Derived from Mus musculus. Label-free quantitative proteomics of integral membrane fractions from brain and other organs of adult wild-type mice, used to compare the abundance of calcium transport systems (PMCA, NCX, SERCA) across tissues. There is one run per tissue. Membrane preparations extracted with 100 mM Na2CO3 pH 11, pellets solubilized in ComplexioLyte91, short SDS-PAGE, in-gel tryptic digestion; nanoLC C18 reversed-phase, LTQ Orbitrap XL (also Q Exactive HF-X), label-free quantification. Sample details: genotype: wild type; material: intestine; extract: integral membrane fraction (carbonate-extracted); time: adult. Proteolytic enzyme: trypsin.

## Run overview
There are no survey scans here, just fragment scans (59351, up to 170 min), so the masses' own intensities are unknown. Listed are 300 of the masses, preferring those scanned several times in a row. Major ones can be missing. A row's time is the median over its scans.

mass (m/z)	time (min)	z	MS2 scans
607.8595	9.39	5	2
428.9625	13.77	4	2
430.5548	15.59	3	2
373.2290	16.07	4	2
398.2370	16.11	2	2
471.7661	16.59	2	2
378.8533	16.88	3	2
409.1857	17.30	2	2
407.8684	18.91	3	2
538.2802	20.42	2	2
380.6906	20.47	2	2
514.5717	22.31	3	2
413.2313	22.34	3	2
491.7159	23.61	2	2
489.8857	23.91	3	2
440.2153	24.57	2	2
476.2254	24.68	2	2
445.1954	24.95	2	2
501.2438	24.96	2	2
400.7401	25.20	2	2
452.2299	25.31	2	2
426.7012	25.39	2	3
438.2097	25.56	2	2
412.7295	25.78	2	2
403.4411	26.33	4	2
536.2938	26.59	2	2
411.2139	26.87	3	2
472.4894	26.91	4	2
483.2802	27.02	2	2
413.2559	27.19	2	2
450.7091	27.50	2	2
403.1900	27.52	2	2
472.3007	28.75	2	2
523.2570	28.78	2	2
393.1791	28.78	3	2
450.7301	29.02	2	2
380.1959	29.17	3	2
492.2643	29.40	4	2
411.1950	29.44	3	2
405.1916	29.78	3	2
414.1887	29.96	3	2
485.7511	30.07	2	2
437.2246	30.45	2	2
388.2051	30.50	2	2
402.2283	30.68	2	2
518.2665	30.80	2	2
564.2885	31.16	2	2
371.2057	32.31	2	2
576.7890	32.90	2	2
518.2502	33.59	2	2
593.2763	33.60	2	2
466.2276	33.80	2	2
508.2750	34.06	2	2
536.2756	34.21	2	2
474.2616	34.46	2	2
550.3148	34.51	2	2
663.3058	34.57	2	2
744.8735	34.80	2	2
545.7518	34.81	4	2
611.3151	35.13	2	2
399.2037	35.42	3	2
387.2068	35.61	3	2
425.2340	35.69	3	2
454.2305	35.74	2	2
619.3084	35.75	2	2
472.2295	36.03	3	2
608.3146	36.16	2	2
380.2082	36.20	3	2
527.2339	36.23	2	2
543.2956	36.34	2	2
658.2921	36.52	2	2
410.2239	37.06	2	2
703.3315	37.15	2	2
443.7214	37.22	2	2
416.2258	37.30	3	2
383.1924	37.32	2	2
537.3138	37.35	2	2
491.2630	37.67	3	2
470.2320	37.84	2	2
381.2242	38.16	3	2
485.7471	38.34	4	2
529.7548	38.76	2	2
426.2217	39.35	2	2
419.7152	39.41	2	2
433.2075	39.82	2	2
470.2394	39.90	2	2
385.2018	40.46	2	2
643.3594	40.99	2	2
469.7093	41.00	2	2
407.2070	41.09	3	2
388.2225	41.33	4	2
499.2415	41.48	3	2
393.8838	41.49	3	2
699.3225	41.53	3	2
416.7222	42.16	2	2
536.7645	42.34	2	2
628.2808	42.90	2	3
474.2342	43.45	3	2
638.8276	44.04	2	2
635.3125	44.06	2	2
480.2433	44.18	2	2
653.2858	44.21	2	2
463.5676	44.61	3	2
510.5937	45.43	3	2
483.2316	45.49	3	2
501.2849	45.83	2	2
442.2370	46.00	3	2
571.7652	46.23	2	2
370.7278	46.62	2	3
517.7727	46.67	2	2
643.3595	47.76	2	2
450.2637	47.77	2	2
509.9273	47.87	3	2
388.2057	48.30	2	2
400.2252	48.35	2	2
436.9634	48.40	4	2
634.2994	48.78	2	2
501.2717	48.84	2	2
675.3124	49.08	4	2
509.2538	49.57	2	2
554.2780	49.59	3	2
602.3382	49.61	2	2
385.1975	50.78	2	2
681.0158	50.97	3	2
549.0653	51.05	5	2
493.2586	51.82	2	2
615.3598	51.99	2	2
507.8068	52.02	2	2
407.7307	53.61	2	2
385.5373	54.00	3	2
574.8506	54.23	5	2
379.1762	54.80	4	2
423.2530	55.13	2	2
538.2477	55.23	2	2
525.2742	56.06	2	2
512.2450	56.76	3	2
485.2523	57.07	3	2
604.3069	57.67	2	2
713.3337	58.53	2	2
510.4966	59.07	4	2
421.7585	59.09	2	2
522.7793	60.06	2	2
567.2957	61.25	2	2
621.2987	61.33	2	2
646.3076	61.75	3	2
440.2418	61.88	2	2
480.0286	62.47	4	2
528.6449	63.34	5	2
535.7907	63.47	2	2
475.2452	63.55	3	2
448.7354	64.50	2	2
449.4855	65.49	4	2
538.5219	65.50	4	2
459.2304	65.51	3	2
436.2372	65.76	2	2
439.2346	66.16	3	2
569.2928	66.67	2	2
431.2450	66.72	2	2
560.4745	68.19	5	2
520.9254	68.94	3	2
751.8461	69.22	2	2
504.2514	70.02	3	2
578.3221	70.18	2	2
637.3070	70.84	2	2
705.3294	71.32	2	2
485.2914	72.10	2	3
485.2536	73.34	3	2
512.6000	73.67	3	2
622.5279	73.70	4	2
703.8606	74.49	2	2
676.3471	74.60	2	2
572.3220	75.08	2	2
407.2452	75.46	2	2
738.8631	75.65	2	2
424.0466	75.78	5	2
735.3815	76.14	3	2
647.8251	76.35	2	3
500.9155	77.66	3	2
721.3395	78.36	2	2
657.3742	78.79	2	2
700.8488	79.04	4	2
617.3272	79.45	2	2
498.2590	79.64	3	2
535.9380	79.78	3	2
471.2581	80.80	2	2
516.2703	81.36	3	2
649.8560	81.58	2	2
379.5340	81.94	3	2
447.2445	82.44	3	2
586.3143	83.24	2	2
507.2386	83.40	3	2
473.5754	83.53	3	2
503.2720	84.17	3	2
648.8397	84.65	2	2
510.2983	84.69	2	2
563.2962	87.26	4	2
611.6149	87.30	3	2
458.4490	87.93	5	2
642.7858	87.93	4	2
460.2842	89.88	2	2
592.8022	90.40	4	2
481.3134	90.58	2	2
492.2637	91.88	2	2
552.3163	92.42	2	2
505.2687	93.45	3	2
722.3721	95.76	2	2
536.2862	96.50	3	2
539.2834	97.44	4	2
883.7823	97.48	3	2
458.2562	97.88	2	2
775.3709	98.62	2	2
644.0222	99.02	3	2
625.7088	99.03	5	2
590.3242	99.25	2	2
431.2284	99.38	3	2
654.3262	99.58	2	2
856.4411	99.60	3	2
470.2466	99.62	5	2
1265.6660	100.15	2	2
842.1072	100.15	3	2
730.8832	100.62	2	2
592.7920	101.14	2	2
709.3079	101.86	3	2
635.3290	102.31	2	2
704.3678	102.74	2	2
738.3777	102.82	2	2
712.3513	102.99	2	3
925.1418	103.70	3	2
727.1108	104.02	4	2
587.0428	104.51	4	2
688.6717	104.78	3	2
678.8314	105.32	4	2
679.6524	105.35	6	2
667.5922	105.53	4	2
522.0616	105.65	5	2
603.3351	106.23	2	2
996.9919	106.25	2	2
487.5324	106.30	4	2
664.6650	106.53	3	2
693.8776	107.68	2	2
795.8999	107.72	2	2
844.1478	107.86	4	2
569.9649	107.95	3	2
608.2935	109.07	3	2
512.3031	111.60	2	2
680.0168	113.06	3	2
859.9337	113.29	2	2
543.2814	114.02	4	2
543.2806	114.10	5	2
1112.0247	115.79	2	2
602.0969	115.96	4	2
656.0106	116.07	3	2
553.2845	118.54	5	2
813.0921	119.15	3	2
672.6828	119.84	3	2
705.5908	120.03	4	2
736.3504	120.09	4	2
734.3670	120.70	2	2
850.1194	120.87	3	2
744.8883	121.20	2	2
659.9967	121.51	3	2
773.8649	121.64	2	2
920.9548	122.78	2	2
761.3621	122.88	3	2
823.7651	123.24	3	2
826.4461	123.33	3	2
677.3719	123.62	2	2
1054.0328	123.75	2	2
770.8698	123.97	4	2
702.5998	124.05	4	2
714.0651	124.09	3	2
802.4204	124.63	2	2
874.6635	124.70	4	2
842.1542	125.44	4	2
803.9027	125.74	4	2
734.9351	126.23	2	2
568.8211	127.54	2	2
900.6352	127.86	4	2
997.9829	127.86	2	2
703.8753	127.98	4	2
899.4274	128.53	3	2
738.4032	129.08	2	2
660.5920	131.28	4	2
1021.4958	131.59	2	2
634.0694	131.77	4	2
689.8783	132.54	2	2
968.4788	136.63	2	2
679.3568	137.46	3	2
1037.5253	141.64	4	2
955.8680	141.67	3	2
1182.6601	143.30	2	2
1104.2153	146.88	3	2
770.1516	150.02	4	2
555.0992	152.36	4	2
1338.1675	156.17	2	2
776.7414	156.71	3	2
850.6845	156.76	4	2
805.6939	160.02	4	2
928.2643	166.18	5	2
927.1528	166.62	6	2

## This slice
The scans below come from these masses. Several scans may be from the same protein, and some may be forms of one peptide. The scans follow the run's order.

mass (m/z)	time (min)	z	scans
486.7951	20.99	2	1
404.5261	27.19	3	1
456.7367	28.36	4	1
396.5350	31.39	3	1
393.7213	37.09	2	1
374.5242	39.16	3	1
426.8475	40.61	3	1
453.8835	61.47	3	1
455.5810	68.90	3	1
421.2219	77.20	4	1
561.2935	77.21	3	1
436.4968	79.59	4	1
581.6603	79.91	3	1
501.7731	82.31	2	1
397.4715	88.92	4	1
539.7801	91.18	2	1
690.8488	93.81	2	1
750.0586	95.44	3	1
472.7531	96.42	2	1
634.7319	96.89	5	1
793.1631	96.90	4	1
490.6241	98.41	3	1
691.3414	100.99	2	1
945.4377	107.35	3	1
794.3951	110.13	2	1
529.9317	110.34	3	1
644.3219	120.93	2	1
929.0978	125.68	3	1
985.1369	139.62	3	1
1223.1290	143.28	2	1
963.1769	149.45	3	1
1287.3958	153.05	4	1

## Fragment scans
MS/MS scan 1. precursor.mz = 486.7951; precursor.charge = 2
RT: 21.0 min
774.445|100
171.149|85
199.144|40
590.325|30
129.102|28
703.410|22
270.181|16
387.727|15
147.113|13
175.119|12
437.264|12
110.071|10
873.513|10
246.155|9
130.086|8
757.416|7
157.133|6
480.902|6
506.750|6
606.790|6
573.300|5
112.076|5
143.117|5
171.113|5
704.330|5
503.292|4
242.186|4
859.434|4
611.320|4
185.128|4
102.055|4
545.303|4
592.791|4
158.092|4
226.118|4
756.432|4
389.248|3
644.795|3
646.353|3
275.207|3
Call: VVALSNNKK (99%)
Source protein: Erbin (Erbin, Q80TH2)
Assignments: 147.113 [y1], 275.207 [y2], 389.248 [y3], 503.292 [y4], 590.325 [y5], 703.410 [y6], 774.445 [y7], 387.727 [y7 2+], 873.513 [y8], 437.264 [y8 2+], 199.144 [b2], 270.181 [b3], 129.102 [y1-H2O], 130.086 [y1-NH3], 573.300 [y5-NH3], 756.432 [y7-H2O], 757.416 [y7-NH3], 171.149 [a2], 242.186 [a3], 143.117 [int(VA-CO)], 157.133 [int(AL-CO)], 171.113 [int(VA)], 185.128 [int(AL)]

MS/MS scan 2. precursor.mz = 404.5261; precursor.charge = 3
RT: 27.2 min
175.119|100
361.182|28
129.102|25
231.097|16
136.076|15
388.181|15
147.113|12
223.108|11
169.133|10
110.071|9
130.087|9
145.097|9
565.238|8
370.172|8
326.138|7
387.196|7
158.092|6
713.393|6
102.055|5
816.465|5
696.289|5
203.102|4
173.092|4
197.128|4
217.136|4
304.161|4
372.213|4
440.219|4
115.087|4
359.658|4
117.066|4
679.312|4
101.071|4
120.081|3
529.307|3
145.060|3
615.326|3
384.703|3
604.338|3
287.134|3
Call: NEAEHIENGAK (60%)
Source protein: Erbin (Erbin, Q80TH2), if the peptide is right
Assignments: 147.113 [y1], 384.703 [y7 2+], 129.102 [y1-H2O], 130.087 [y1-NH3], 440.219 [y8-H2O 2+], 287.134 [a3], 102.055 [Imm-E], 110.071 [Imm-H]

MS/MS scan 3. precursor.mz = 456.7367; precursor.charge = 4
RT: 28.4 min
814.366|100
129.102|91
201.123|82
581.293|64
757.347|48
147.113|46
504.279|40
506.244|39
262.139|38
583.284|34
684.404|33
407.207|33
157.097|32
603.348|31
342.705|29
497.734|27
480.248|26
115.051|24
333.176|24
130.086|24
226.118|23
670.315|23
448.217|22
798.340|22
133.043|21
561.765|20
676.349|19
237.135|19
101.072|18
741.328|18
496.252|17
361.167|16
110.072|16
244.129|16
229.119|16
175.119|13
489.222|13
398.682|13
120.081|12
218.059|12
Call: DLKQHEDQQVVNKDK (99%)
Source protein: Erbin (Erbin, Q80TH2)
Assignments: 147.113 [y1], 262.139 [y2], 504.279 [y4], 603.348 [y5], 229.119 [b2], 497.734 [b8 2+], 561.765 [b9 2+], 129.102 [y1-H2O], 130.086 [y1-NH3], 244.129 [y2-H2O], 684.404 [y6-H2O], 342.705 [y6-H2O 2+], 489.222 [b8-NH3 2+], 201.123 [a2], 101.072 [Imm-Q], 110.072 [Imm-H]
Looks chimeric with: GGGC(+57.02)TFADK (2+), giving 115.051 [b2], 333.176 [y3], 480.248 [y4], 581.293 [y5], 741.328 [y6]

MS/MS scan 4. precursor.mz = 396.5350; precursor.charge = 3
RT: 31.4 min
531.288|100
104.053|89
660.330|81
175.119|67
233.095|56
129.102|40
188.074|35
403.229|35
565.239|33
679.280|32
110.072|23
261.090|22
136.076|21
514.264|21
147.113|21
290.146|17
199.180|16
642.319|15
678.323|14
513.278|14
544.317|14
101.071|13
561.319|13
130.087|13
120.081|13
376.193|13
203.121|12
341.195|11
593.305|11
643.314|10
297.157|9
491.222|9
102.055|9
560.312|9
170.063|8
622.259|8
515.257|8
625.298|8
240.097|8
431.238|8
Call: ANTGYHLQQR (90%)
Source protein: Erbin (Erbin, Q80TH2)
Assignments: 175.119 [y1], 431.238 [y3], 544.317 [y4], 341.195 [y5 2+], 101.071 [Imm-Q], 110.072 [Imm-H], 136.076 [Imm-Y]

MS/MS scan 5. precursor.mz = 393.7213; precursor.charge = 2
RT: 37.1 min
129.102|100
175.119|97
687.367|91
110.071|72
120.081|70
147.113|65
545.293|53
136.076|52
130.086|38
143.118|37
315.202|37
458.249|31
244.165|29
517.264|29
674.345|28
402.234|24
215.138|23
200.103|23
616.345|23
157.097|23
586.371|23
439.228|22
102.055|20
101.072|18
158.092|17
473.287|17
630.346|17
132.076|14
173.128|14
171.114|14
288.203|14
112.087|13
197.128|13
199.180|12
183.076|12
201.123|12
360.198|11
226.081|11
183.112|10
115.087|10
Call: VGLDSPAK (99%)
Source protein: Palmitoyltransferase ZDHHC23 (Zdhhc23, Q5Y5T3)
Assignments: 147.113 [y1], 315.202 [y3], 402.234 [y4], 517.264 [y5], 630.346 [y6], 687.367 [y7], 157.097 [b2], 130.086 [y1-NH3], 201.123 [y2-NH3], 129.102 [a2]

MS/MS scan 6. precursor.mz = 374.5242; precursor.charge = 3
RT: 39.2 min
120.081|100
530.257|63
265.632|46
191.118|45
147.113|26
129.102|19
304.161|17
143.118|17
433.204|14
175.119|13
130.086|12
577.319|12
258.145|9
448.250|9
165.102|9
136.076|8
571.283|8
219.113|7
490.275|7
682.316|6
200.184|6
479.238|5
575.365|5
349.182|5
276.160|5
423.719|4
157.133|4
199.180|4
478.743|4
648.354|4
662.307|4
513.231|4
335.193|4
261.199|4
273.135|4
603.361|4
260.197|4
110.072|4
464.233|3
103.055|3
Call: FQALDRDEK (95%)
Source protein: Calcineurin B homologous protein 2 (Chp2, Q9D869)
Assignments: 147.113 [y1], 276.160 [y2], 662.307 [y5], 423.719 [y7 2+], 129.102 [y1-H2O], 130.086 [y1-NH3], 258.145 [y2-H2O], 530.257 [y4-NH3], 265.632 [y4-NH3 2+], 478.743 [y8-H2O 2+], 479.238 [y8-NH3 2+], 120.081 [Imm-F]

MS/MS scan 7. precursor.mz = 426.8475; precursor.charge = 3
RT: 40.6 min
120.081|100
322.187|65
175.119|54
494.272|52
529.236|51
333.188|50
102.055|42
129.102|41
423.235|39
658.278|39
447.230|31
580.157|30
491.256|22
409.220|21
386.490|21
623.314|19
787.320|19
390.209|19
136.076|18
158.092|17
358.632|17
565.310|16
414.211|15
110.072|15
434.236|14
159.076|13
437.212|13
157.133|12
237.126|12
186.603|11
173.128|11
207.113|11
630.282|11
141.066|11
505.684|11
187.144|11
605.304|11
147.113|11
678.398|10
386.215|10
Call: unknown
A peptide near this m/z would explain some peaks: GRAEDEEATFR (3+), giving 175.119 [y1], 322.187 [y2], 414.211 [b4], 423.235 [y3], 494.272 [y4], 529.236 [b5], 623.314 [y5], 658.278 [b6], 787.320 [b7]

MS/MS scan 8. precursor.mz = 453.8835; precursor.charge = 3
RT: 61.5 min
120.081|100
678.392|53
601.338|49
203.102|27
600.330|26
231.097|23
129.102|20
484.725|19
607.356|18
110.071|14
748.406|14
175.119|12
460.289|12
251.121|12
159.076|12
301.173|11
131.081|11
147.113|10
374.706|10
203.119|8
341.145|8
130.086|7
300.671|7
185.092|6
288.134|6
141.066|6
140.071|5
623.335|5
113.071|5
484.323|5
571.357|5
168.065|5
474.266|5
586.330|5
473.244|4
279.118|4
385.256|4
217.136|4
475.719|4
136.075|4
Call: FMLPGDHTQGEK (90%)
Source protein: Metalloreductase STEAP3 (Steap3, Q8CI59)
Assignments: 147.113 [y1], 484.725 [y9 2+], 279.118 [b2], 129.102 [y1-H2O], 130.086 [y1-NH3], 475.719 [y9-H2O 2+], 251.121 [a2], 110.071 [Imm-H], 120.081 [Imm-F]

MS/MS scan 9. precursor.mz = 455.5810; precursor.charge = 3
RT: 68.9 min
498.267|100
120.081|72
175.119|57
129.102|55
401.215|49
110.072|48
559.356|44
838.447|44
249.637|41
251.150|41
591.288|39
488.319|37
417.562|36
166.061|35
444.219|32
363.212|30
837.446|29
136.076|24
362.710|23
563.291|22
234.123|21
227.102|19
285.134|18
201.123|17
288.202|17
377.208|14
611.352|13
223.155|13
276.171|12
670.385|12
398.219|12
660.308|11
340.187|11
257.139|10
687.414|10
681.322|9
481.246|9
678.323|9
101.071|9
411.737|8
Call: RETGFSQASLLR (99%)
Source protein: Calcineurin B homologous protein 2 (Chp2, Q9D869)
Assignments: 175.119 [y1], 288.202 [y2], 488.319 [y4], 559.356 [y5], 687.414 [y6], 444.219 [b4], 591.288 [b5], 678.323 [b6], 670.385 [y6-NH3], 660.308 [b6-H2O], 563.291 [a5], 101.071 [Imm-Q], 120.081 [Imm-F]
Looks chimeric with: IHFKPELPPER (3+), giving 251.150 [b2], 398.219 [b3], 401.215 [y3], 498.267 [y4], 611.352 [y5], 837.446 [y7]

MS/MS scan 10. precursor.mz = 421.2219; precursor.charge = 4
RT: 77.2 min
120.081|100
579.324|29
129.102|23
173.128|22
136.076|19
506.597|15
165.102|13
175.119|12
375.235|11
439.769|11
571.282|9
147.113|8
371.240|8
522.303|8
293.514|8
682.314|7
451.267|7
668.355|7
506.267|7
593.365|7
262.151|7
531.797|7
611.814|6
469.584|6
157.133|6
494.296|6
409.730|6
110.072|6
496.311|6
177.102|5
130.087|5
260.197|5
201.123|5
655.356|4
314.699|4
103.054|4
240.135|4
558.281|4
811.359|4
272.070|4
Call: FQALDRDEKGFLSR (99%)
Source protein: Calcineurin B homologous protein 2 (Chp2, Q9D869)
Assignments: 175.119 [y1], 262.151 [y2], 375.235 [y3], 522.303 [y4], 579.324 [y5], 611.814 [y10 2+], 668.355 [y11 2+], 469.584 [y12 3+], 409.730 [y7-H2O 2+], 173.128 [int(LS-CO)], 201.123 [int(LS)], 120.081 [Imm-F]

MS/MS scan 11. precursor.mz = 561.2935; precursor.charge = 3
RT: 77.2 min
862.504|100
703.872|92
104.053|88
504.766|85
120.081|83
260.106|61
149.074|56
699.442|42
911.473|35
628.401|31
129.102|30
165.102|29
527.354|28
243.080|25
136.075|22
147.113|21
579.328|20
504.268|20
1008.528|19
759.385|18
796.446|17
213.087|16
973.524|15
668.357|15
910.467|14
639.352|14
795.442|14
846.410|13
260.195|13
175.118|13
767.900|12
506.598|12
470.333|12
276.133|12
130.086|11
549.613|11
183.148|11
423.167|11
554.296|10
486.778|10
Same neutral mass as scan 10, at another charge and at about the same time. Recurring here: scan 10's y1, y5 and y11 2+.
Call: FQALDRDEKGFLSR (99%)
Source protein: Calcineurin B homologous protein 2 (Chp2, Q9D869)
Assignments: 175.118 [y1], 579.328 [y5], 554.296 [y9 2+], 668.357 [y11 2+], 703.872 [y12 2+], 767.900 [y13 2+], 276.133 [b2], 846.410 [b7], 759.385 [y13-NH3 2+], 120.081 [Imm-F]

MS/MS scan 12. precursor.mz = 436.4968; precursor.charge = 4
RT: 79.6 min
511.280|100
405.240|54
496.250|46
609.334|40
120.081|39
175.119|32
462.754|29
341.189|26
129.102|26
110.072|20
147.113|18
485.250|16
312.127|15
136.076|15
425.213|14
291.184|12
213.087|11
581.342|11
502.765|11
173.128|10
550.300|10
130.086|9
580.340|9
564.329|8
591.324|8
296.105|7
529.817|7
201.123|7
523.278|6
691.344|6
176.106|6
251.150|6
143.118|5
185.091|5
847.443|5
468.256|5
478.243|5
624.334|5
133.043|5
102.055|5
Call: SSHIALIPDVEHIRR (99%)
Source protein: Calcineurin B homologous protein 2 (Chp2, Q9D869)
Assignments: 175.119 [y1], 291.184 [y4 2+], 405.240 [y6 2+], 462.754 [y7 2+], 511.280 [y8 2+], 341.189 [y8 3+], 312.127 [b3], 425.213 [b4], 496.250 [b5], 609.334 [b6], 502.765 [y8-NH3 2+], 478.243 [b5-H2O], 591.324 [b6-H2O], 468.256 [a5], 581.342 [a6], 185.091 [int(PD-CO)], 213.087 [int(PD)], 251.150 [int(HI)], 691.344 [int(PDVEHI)], 102.055 [Imm-E], 110.072 [Imm-H]

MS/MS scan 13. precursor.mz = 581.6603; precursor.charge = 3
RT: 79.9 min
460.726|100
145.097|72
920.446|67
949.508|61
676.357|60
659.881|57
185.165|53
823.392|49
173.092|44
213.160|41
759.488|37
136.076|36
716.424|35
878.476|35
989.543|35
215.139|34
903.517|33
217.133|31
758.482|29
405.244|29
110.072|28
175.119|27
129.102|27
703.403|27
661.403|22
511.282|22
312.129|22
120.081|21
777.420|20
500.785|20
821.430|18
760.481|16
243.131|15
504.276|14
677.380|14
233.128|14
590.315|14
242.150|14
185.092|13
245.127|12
The same neutral mass as scan 12, in a different charge state and at about the same time. The peaks in common include scan 12's b3, y1, y6 2+ and y8 2+.
Call: SSHIALIPDVEHIRR (90%)
Source protein: Calcineurin B homologous protein 2 (Chp2, Q9D869)
Assignments: 175.119 [y1], 405.244 [y6 2+], 511.282 [y8 2+], 659.881 [y11 2+], 716.424 [y12 2+], 312.129 [b3], 110.072 [Imm-H]

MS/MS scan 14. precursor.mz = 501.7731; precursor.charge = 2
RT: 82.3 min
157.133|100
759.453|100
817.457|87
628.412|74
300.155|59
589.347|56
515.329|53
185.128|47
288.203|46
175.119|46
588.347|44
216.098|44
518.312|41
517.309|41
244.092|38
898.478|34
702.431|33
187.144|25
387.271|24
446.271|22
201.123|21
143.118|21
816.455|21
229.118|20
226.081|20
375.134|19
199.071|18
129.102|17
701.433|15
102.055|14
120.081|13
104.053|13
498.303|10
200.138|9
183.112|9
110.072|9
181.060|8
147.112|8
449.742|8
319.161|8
Call: NEMLQVLR (99%)
Source protein: Calcineurin B homologous protein 2 (Chp2, Q9D869)
Assignments: 175.119 [y1], 288.203 [y2], 387.271 [y3], 515.329 [y4], 628.412 [y5], 759.453 [y6], 244.092 [b2], 375.134 [b3], 498.303 [y4-NH3], 226.081 [b2-H2O], 216.098 [a2], 102.055 [Imm-E], 104.053 [Imm-M]
Looks chimeric with: ALDLAAGITR (2+), giving 185.128 [b2], 300.155 [b3], 446.271 [y4], 517.309 [y5], 588.347 [y6], 701.433 [y7], 816.455 [y8]

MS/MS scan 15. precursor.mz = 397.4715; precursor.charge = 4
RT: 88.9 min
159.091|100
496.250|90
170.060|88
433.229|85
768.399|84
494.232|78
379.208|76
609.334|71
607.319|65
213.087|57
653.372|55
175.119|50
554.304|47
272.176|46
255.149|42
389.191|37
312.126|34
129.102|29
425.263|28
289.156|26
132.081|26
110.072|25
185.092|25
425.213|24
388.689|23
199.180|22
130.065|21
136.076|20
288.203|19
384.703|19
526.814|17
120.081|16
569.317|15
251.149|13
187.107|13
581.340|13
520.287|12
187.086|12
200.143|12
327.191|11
Compared with scan 12, this peptide measures about 156.10 Da lighter. The peaks in common include that scan's b3, b4, b5, b6 and y1. Shifted by that mass, divided by the ion's charge: that scan's y6 2+ to 327.191 (y5 2+ here), y7 2+ to 384.703 (y6 2+ here), y8 2+ to 433.229 (y7 2+ here), y8 3+ to 289.156 (y7 3+ here).
Call: SSHIALIPDVEHIR (99%)
Source protein: Calcineurin B homologous protein 2 (Chp2, Q9D869)
Assignments: 175.119 [y1], 288.203 [y2], 425.263 [y3], 554.304 [y4], 653.372 [y5], 327.191 [y5 2+], 768.399 [y6], 384.703 [y6 2+], 433.229 [y7 2+], 289.156 [y7 3+], 312.126 [b3], 425.213 [b4], 496.250 [b5], 609.334 [b6], 581.340 [a6], 185.092 [int(PD-CO)], 213.087 [int(PD)], 251.149 [int(HI)], 110.072 [Imm-H]

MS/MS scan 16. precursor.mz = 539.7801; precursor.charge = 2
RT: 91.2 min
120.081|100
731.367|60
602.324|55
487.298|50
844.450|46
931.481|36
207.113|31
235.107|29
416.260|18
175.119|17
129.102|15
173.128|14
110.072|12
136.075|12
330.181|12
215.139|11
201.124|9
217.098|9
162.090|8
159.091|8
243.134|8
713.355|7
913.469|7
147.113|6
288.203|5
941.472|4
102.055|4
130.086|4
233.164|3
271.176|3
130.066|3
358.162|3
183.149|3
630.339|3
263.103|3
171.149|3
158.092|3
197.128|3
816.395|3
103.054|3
Call: FSLEDAGALR (99%)
Source protein: V-set and immunoglobulin domain-containing protein 10 (Vsig10, D3YX43)
Assignments: 175.119 [y1], 288.203 [y2], 416.260 [y4], 487.298 [y5], 602.324 [y6], 731.367 [y7], 844.450 [y8], 931.481 [y9], 235.107 [b2], 158.092 [y1-NH3], 271.176 [y2-NH3], 713.355 [y7-H2O], 913.469 [y9-H2O], 217.098 [b2-H2O], 330.181 [b3-H2O], 207.113 [a2], 173.128 [int(SL-CO)], 201.124 [int(SL)], 215.139 [int(LE-CO)], 243.134 [int(LE)], 358.162 [int(LED)], 102.055 [Imm-E], 120.081 [Imm-F]

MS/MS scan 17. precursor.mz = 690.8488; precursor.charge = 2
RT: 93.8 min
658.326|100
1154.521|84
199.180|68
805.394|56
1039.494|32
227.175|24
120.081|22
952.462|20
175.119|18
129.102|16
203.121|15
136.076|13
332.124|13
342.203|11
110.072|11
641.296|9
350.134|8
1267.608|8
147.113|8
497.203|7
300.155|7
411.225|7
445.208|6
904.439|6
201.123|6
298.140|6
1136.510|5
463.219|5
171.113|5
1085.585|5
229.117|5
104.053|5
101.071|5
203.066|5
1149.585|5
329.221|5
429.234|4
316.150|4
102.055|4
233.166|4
Call: IIDSFFPNGSQR (99%)
Source protein: Calcineurin B homologous protein 2 (Chp2, Q9D869)
Assignments: 175.119 [y1], 658.326 [y6], 805.394 [y7], 952.462 [y8], 1039.494 [y9], 1154.521 [y10], 1267.608 [y11], 227.175 [b2], 342.203 [b3], 429.234 [b4], 641.296 [y6-NH3], 1136.510 [y10-H2O], 411.225 [b4-H2O], 199.180 [a2], 201.123 [int(ID-CO)], 203.066 [int(DS)], 229.117 [int(ID)], 298.140 [int(IDS-H2O)], 316.150 [int(IDS)], 332.124 [int(DSF-H2O)], 350.134 [int(DSF)], 463.219 [int(IDSF)], 497.203 [int(DSFF)], 101.071 [Imm-Q], 120.081 [Imm-F]

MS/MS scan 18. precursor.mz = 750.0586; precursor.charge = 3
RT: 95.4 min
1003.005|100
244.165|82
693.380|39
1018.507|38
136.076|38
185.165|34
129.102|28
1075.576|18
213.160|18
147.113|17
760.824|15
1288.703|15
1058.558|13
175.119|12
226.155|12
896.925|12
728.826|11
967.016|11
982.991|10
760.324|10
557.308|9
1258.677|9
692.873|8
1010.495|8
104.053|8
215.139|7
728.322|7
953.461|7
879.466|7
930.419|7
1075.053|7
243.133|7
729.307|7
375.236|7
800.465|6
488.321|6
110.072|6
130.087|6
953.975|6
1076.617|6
Call: VLAYFRPIDEEDATLRDPK (90%)
Source protein: Calcineurin B homologous protein 2 (Chp2, Q9D869)
Assignments: 147.113 [y1], 244.165 [y2], 800.465 [y7], 982.991 [y16 2+], 1018.507 [y17 2+], 1075.053 [y18 2+], 213.160 [b2], 1003.005 [b17 2+], 129.102 [y1-H2O], 130.087 [y1-NH3], 226.155 [y2-H2O], 1058.558 [b9-NH3], 185.165 [a2], 215.139 [int(TL)], 136.076 [Imm-Y]

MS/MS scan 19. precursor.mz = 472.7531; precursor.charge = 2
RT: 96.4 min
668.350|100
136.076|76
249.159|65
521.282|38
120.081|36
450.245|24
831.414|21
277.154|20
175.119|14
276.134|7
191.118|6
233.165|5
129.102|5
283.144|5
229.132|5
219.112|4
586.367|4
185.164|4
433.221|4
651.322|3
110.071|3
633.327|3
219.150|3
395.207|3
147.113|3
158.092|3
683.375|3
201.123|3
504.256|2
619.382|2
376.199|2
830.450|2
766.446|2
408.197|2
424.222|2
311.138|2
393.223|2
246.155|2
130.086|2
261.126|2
Call: LYFAGFAR (99%)
Source protein: Calcineurin B homologous protein 2 (Chp2, Q9D869)
Assignments: 175.119 [y1], 246.155 [y2], 393.223 [y3], 450.245 [y4], 521.282 [y5], 668.350 [y6], 831.414 [y7], 277.154 [b2], 424.222 [b3], 158.092 [y1-NH3], 229.132 [y2-NH3], 376.199 [y3-NH3], 433.221 [y4-NH3], 504.256 [y5-NH3], 651.322 [y6-NH3], 249.159 [a2], 191.118 [int(FA-CO)], 219.112 [int(FA)], 276.134 [int(FAG)], 283.144 [int(YF-CO)], 311.138 [int(YF)], 120.081 [Imm-F], 136.076 [Imm-Y]

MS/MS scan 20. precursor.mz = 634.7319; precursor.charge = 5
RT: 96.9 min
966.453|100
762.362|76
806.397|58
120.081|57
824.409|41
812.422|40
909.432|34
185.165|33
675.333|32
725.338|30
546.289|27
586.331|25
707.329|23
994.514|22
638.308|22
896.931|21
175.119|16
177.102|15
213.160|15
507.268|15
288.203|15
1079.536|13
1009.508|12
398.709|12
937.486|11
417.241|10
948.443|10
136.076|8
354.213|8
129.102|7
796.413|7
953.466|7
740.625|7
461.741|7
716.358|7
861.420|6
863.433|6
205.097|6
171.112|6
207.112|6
Call: VLAYFRPIDEEDATLRDPKQPEPLNSR (60%)
Source protein: Calcineurin B homologous protein 2 (Chp2, Q9D869), if the peptide is right
Assignments: 175.119 [y1], 586.331 [y5], 812.422 [y7], 213.160 [b2], 461.741 [y8-H2O 2+], 185.165 [a2], 354.213 [int(PKQ)], 120.081 [Imm-F], 136.076 [Imm-Y]
Looks chimeric with: AVQHAMSVIGFSEEEIR (3+), giving 171.112 [b2], 288.203 [y2], 507.268 [b5], 546.289 [y4], 638.308 [b6], 675.333 [y5], 725.338 [b7], 762.362 [y6], 824.409 [b8], 909.432 [y7], 966.453 [y8], 994.514 [b10], 1079.536 [y9]

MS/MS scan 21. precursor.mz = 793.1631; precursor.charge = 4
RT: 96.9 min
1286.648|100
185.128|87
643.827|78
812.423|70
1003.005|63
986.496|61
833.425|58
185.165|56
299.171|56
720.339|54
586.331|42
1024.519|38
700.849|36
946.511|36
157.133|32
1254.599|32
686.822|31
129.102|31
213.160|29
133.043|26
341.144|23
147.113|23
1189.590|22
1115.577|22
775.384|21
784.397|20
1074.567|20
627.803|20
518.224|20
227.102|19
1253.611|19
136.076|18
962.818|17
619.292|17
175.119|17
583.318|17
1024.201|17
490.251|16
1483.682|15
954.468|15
Call: VLAYFRPIDEEDATLRDPKQPEPLNSR (90%)
Source protein: Calcineurin B homologous protein 2 (Chp2, Q9D869)
Assignments: 175.119 [y1], 586.331 [y5], 812.423 [y7], 583.318 [y10 2+], 962.818 [y24 3+], 986.496 [y25 3+], 1024.201 [y26 3+], 213.160 [b2], 1003.005 [b17 2+], 1115.577 [b19 2+], 185.165 [a2], 136.076 [Imm-Y]

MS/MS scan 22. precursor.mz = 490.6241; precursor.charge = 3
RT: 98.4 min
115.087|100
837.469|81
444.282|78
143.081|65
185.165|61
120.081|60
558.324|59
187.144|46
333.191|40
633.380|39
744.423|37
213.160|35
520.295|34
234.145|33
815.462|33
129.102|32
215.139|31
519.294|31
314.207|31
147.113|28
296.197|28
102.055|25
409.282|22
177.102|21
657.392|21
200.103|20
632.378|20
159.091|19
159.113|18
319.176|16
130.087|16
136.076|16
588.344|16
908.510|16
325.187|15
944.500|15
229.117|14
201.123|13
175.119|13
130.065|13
Call: VLTIVEASVNPISK (99%)
Source protein: Erbin (Erbin, Q80TH2)
Assignments: 147.113 [y1], 234.145 [y2], 444.282 [y4], 558.324 [y5], 657.392 [y6], 744.423 [y7], 815.462 [y8], 944.500 [y9], 213.160 [b2], 314.207 [b3], 129.102 [y1-H2O], 130.087 [y1-NH3], 296.197 [b3-H2O], 409.282 [b4-H2O], 185.165 [a2], 325.187 [int(NPI)], 102.055 [Imm-E]

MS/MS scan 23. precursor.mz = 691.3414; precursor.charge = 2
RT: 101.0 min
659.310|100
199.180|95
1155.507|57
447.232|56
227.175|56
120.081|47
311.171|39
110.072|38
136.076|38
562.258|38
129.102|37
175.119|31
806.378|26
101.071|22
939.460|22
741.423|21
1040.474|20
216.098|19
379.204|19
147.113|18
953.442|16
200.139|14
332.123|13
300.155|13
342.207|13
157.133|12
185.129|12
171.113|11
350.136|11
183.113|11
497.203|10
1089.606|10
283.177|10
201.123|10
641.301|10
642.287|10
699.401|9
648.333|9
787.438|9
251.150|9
Relative to scan 17, the neutral mass is about 0.99 Da heavier. Shared peaks include scan 17's b2 and y1. Moved by the same mass: scan 17's y6 to 659.310, y7 to 806.378, y8 to 953.442, y9 to 1040.474, y10 to 1155.507.
Call: IIDSFFPN(+0.98)GSQR (98%)
Source protein: Calcineurin B homologous protein 2 (Chp2, Q9D869)
Assignments: 175.119 [y1], 447.232 [y4], 562.258 [y5], 659.310 [y6], 806.378 [y7], 953.442 [y8], 1040.474 [y9], 1155.507 [y10], 227.175 [b2], 641.301 [y6-H2O], 642.287 [y6-NH3], 199.180 [a2], 216.098 [int(SQ)], 332.123 [int(DSF-H2O)], 350.136 [int(DSF)], 497.203 [int(DSFF)], 101.071 [Imm-Q], 120.081 [Imm-F]

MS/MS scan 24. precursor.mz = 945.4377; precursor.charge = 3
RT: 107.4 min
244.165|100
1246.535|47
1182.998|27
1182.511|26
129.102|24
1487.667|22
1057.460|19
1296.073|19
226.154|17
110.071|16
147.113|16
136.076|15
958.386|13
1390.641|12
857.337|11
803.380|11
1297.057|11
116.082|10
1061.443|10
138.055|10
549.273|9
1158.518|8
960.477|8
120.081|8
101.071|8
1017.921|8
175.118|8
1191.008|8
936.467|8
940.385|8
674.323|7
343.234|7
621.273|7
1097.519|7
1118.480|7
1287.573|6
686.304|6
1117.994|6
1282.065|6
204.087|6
Call: C(+39.99)LRGEEETVTTLDYSHC(+57.02)SLEQVPK (65%)
Source protein: Erbin (Erbin, Q80TH2), if the peptide is right
Assignments: 147.113 [y1], 244.165 [y2], 343.234 [y3], 960.477 [y8], 549.273 [y9 2+], 674.323 [y11 2+], 857.337 [b7], 958.386 [b8], 1057.460 [b9], 1158.518 [b10], 1487.667 [b13], 1017.921 [b17 2+], 1061.443 [b18 2+], 1117.994 [b19 2+], 1182.511 [b20 2+], 1246.535 [b21 2+], 1296.073 [b22 2+], 129.102 [y1-H2O], 226.154 [y2-H2O], 940.385 [b8-H2O], 621.273 [b11-H2O 2+], 1287.573 [b22-NH3 2+], 101.071 [Imm-Q], 110.071 [Imm-H], 136.076 [Imm-Y]

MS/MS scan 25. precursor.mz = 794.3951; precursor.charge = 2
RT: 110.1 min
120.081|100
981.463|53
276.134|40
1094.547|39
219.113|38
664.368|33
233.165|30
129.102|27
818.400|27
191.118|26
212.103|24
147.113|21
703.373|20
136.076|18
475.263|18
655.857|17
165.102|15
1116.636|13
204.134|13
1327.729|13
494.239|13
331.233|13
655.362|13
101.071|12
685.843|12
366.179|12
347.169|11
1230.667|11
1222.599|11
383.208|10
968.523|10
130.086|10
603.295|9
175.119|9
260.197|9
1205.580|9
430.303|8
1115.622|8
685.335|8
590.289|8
Call: FAFQLYDLDRDGK (99%)
Source protein: Calcineurin B homologous protein 2 (Chp2, Q9D869)
Assignments: 147.113 [y1], 204.134 [y2], 475.263 [y4], 590.289 [y5], 703.373 [y6], 818.400 [y7], 981.463 [y8], 1094.547 [y9], 1222.599 [y10], 685.335 [y11 2+], 219.113 [b2], 366.179 [b3], 494.239 [b4], 129.102 [y1-H2O], 130.086 [y1-NH3], 1205.580 [y10-NH3], 603.295 [y10-NH3 2+], 191.118 [a2], 276.134 [int(FQ)], 347.169 [int(AFQ)], 101.071 [Imm-Q], 120.081 [Imm-F], 136.076 [Imm-Y]

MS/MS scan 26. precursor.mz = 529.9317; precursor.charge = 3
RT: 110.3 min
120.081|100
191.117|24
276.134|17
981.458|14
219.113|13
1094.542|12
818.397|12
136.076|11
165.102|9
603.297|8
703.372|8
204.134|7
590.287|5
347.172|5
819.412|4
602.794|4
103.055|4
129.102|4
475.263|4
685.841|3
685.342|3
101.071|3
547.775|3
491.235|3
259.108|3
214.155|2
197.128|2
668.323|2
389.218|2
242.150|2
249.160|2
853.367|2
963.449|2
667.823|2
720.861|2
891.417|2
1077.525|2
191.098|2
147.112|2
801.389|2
The same neutral mass as scan 25, at another charge and at about the same time. Shared peaks include that scan's y2, y4, y5, y6, y7, y8, y9 and y11 2+.
Call: FAFQLYDLDRDGK (99%)
Source protein: Calcineurin B homologous protein 2 (Chp2, Q9D869)
Assignments: 147.112 [y1], 204.134 [y2], 475.263 [y4], 590.287 [y5], 703.372 [y6], 818.397 [y7], 981.458 [y8], 491.235 [y8 2+], 1094.542 [y9], 547.775 [y9 2+], 685.342 [y11 2+], 720.861 [y12 2+], 219.113 [b2], 129.102 [y1-H2O], 963.449 [y8-H2O], 1077.525 [y9-NH3], 602.794 [y10-H2O 2+], 603.297 [y10-NH3 2+], 191.117 [a2], 214.155 [int(QL-CO)], 242.150 [int(QL)], 276.134 [int(FQ)], 347.172 [int(AFQ)], 389.218 [int(FQL)], 101.071 [Imm-Q], 120.081 [Imm-F], 136.076 [Imm-Y], 685.841 [y11 2+ iso1]

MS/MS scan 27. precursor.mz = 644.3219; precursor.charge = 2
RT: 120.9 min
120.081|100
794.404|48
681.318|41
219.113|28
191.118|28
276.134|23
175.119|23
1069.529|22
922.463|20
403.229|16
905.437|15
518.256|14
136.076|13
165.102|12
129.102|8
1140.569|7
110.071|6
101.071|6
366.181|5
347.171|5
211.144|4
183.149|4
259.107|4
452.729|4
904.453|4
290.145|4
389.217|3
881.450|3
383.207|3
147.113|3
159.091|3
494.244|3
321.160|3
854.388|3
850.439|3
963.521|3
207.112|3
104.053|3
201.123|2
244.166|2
Compared with scan 26, this peptide measures about 300.14 Da lighter. Recurring here: scan 26's b2. Moved by the same mass: that scan's y4 to 175.119 (y1 here), y5 to 290.145 (y2 here), y6 to 403.229 (y3 here), y7 to 518.256 (y4 here), y8 to 681.318 (y5 here).
Call: FAFQLYDLDR (99%)
Source protein: Calcineurin B homologous protein 2 (Chp2, Q9D869)
Assignments: 175.119 [y1], 290.145 [y2], 403.229 [y3], 518.256 [y4], 681.318 [y5], 794.404 [y6], 922.463 [y7], 1069.529 [y8], 1140.569 [y9], 219.113 [b2], 366.181 [b3], 494.244 [b4], 904.453 [y7-H2O], 905.437 [y7-NH3], 452.729 [y7-H2O 2+], 191.118 [a2], 276.134 [int(FQ)], 347.171 [int(AFQ)], 389.217 [int(FQL)], 101.071 [Imm-Q], 120.081 [Imm-F], 136.076 [Imm-Y]

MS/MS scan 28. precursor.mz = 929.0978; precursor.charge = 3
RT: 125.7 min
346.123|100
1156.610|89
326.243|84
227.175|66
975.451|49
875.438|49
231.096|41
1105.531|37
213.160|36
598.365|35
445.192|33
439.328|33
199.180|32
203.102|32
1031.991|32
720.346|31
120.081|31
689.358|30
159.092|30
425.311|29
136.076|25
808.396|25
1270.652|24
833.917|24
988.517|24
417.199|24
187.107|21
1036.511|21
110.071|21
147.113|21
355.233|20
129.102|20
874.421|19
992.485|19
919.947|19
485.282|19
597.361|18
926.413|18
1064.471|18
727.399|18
Call: TEDVMFISDNESFNPALWEEQRK (99%)
Source protein: Erbin (Erbin, Q80TH2)
Assignments: 147.113 [y1], 689.358 [y5], 875.438 [y6], 988.517 [y7], 1156.610 [y9], 1270.652 [y10], 874.421 [y14 2+], 975.451 [y16 2+], 1031.991 [y17 2+], 1105.531 [y18 2+], 231.096 [b2], 346.123 [b3], 445.192 [b4], 129.102 [y1-H2O], 808.396 [y13-H2O 2+], 203.102 [a2], 417.199 [a4], 120.081 [Imm-F], 159.092 [Imm-W]

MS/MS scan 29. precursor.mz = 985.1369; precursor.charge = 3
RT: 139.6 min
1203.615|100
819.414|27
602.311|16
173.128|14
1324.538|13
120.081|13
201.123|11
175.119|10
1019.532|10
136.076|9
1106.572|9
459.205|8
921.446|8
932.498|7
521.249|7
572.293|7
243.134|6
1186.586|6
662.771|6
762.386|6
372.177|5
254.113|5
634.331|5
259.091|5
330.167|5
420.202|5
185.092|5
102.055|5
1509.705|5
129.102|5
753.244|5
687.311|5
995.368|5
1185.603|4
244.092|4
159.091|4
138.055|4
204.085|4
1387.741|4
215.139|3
Call: SIEELDC(+57.02)SFNEIEALPSSIGQLTNMR (99%)
Source protein: Erbin (Erbin, Q80TH2)
Assignments: 175.119 [y1], 420.202 [y3], 521.249 [y4], 634.331 [y5], 762.386 [y6], 819.414 [y7], 932.498 [y8], 1019.532 [y9], 1106.572 [y10], 1203.615 [y11], 602.311 [y11 2+], 1387.741 [y13], 201.123 [b2], 330.167 [b3], 459.205 [b4], 572.293 [b5], 687.311 [b6], 1324.538 [b11], 1185.603 [y11-H2O], 1186.586 [y11-NH3], 173.128 [a2], 185.092 [int(PS)], 215.139 [int(LT)], 243.134 [int(IE)], 244.092 [int(NE)], 259.091 [int(EE)], 372.177 [int(IEE)], 102.055 [Imm-E], 120.081 [Imm-F]

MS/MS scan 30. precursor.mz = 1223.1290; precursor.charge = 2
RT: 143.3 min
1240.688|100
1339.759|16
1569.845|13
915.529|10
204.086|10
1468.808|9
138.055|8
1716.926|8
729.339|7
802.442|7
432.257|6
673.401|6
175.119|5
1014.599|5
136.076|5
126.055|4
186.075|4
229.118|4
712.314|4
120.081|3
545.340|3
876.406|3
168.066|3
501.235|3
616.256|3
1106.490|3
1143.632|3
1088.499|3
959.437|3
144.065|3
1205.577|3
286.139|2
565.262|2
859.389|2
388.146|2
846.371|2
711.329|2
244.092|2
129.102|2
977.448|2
Call: LDLGSNEFTEVPEVLEQLSGLR (99%)
Source protein: Erbin (Erbin, Q80TH2)
Assignments: 175.119 [y1], 432.257 [y4], 545.340 [y5], 673.401 [y6], 802.442 [y7], 915.529 [y8], 1014.599 [y9], 1143.632 [y10], 1240.688 [y11], 1339.759 [y12], 1468.808 [y13], 1569.845 [y14], 1716.926 [y15], 229.118 [b2], 729.339 [b7], 876.406 [b8], 977.448 [b9], 1106.490 [b10], 1205.577 [b11], 711.329 [b7-H2O], 712.314 [b7-NH3], 859.389 [b8-NH3], 959.437 [b9-H2O], 1088.499 [b10-H2O], 244.092 [int(NE)], 286.139 [int(DLG)], 388.146 [int(GSNE)], 120.081 [Imm-F]

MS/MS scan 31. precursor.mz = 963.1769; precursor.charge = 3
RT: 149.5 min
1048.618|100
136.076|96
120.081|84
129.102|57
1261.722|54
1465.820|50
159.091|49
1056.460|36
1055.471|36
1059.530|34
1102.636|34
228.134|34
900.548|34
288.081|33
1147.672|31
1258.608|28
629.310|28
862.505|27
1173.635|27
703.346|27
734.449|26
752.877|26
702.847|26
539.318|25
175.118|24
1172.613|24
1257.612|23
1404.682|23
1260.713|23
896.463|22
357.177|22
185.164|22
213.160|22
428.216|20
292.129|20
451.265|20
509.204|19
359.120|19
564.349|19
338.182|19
Call: not identified

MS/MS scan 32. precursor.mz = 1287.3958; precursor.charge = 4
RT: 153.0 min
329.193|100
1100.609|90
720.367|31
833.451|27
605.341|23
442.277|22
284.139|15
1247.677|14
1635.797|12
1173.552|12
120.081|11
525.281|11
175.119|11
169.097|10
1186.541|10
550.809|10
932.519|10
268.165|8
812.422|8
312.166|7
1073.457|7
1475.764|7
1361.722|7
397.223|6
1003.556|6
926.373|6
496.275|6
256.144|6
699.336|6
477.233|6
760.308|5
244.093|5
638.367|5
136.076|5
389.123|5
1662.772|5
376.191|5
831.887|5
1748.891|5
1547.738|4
Call: unidentified

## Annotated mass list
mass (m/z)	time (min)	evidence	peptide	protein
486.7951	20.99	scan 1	VVALSNNKK	Erbin
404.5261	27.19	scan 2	NEAEHIENGAK (uncertain)	Erbin, if the peptide is right
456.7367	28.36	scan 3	DLKQHEDQQVVNKDK	Erbin
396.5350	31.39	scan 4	ANTGYHLQQR	Erbin
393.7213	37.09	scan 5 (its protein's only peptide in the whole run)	VGLDSPAK	Zdhhc23 (rests on one peptide)
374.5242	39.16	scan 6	FQALDRDEK	Chp2
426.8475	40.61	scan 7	unknown	-
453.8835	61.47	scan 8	FMLPGDHTQGEK	Steap3
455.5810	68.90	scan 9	RETGFSQASLLR	Chp2
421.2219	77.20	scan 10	FQALDRDEKGFLSR	Chp2
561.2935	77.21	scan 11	FQALDRDEKGFLSR	Chp2
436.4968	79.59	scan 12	SSHIALIPDVEHIRR	Chp2
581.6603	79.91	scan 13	SSHIALIPDVEHIRR	Chp2
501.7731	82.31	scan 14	NEMLQVLR	Chp2
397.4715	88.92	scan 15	SSHIALIPDVEHIR	Chp2
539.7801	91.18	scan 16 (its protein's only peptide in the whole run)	FSLEDAGALR	Vsig10 (rests on one peptide)
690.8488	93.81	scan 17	IIDSFFPNGSQR	Chp2
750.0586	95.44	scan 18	VLAYFRPIDEEDATLRDPK	Chp2
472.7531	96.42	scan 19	LYFAGFAR	Chp2
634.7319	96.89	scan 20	VLAYFRPIDEEDATLRDPKQPEPLNSR (uncertain)	Chp2, if the peptide is right
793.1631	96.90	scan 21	VLAYFRPIDEEDATLRDPKQPEPLNSR	Chp2
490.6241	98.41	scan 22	VLTIVEASVNPISK	Erbin
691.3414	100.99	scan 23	IIDSFFPN(+0.98)GSQR	Chp2
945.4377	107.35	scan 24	C(+39.99)LRGEEETVTTLDYSHC(+57.02)SLEQVPK (uncertain)	Erbin, if the peptide is right
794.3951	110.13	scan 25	FAFQLYDLDRDGK	Chp2
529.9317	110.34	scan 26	FAFQLYDLDRDGK	Chp2
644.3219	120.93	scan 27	FAFQLYDLDR	Chp2
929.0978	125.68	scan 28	TEDVMFISDNESFNPALWEEQRK	Erbin
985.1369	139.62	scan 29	SIEELDC(+57.02)SFNEIEALPSSIGQLTNMR	Erbin
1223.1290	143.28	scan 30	LDLGSNEFTEVPEVLEQLSGLR	Erbin
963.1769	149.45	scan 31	unknown	-
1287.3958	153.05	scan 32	unknown	-

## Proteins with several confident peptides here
- Scans 1, 3, 4, 22, 28, 29 and 30: 7 peptides of Erbin (Erbin, Q80TH2). These scans cover residues 116-129, 189-210, 300-325, 433-455, 517-531, 623-631 and 1036-1045 of its 1402 residues. Scans 2 and 24 may belong here too.
- Scans 6, 9, 10, 11, 12, 13, 14, 15, 17, 18, 19, 21, 23, 25, 26 and 27: 12 peptides of Calcineurin B homologous protein 2 (Chp2, Q9D869). These scans cover residues 5-30, 35-48, 66-112, 118-130 and 134-141 of its 196 residues. Scan 20 may belong here too.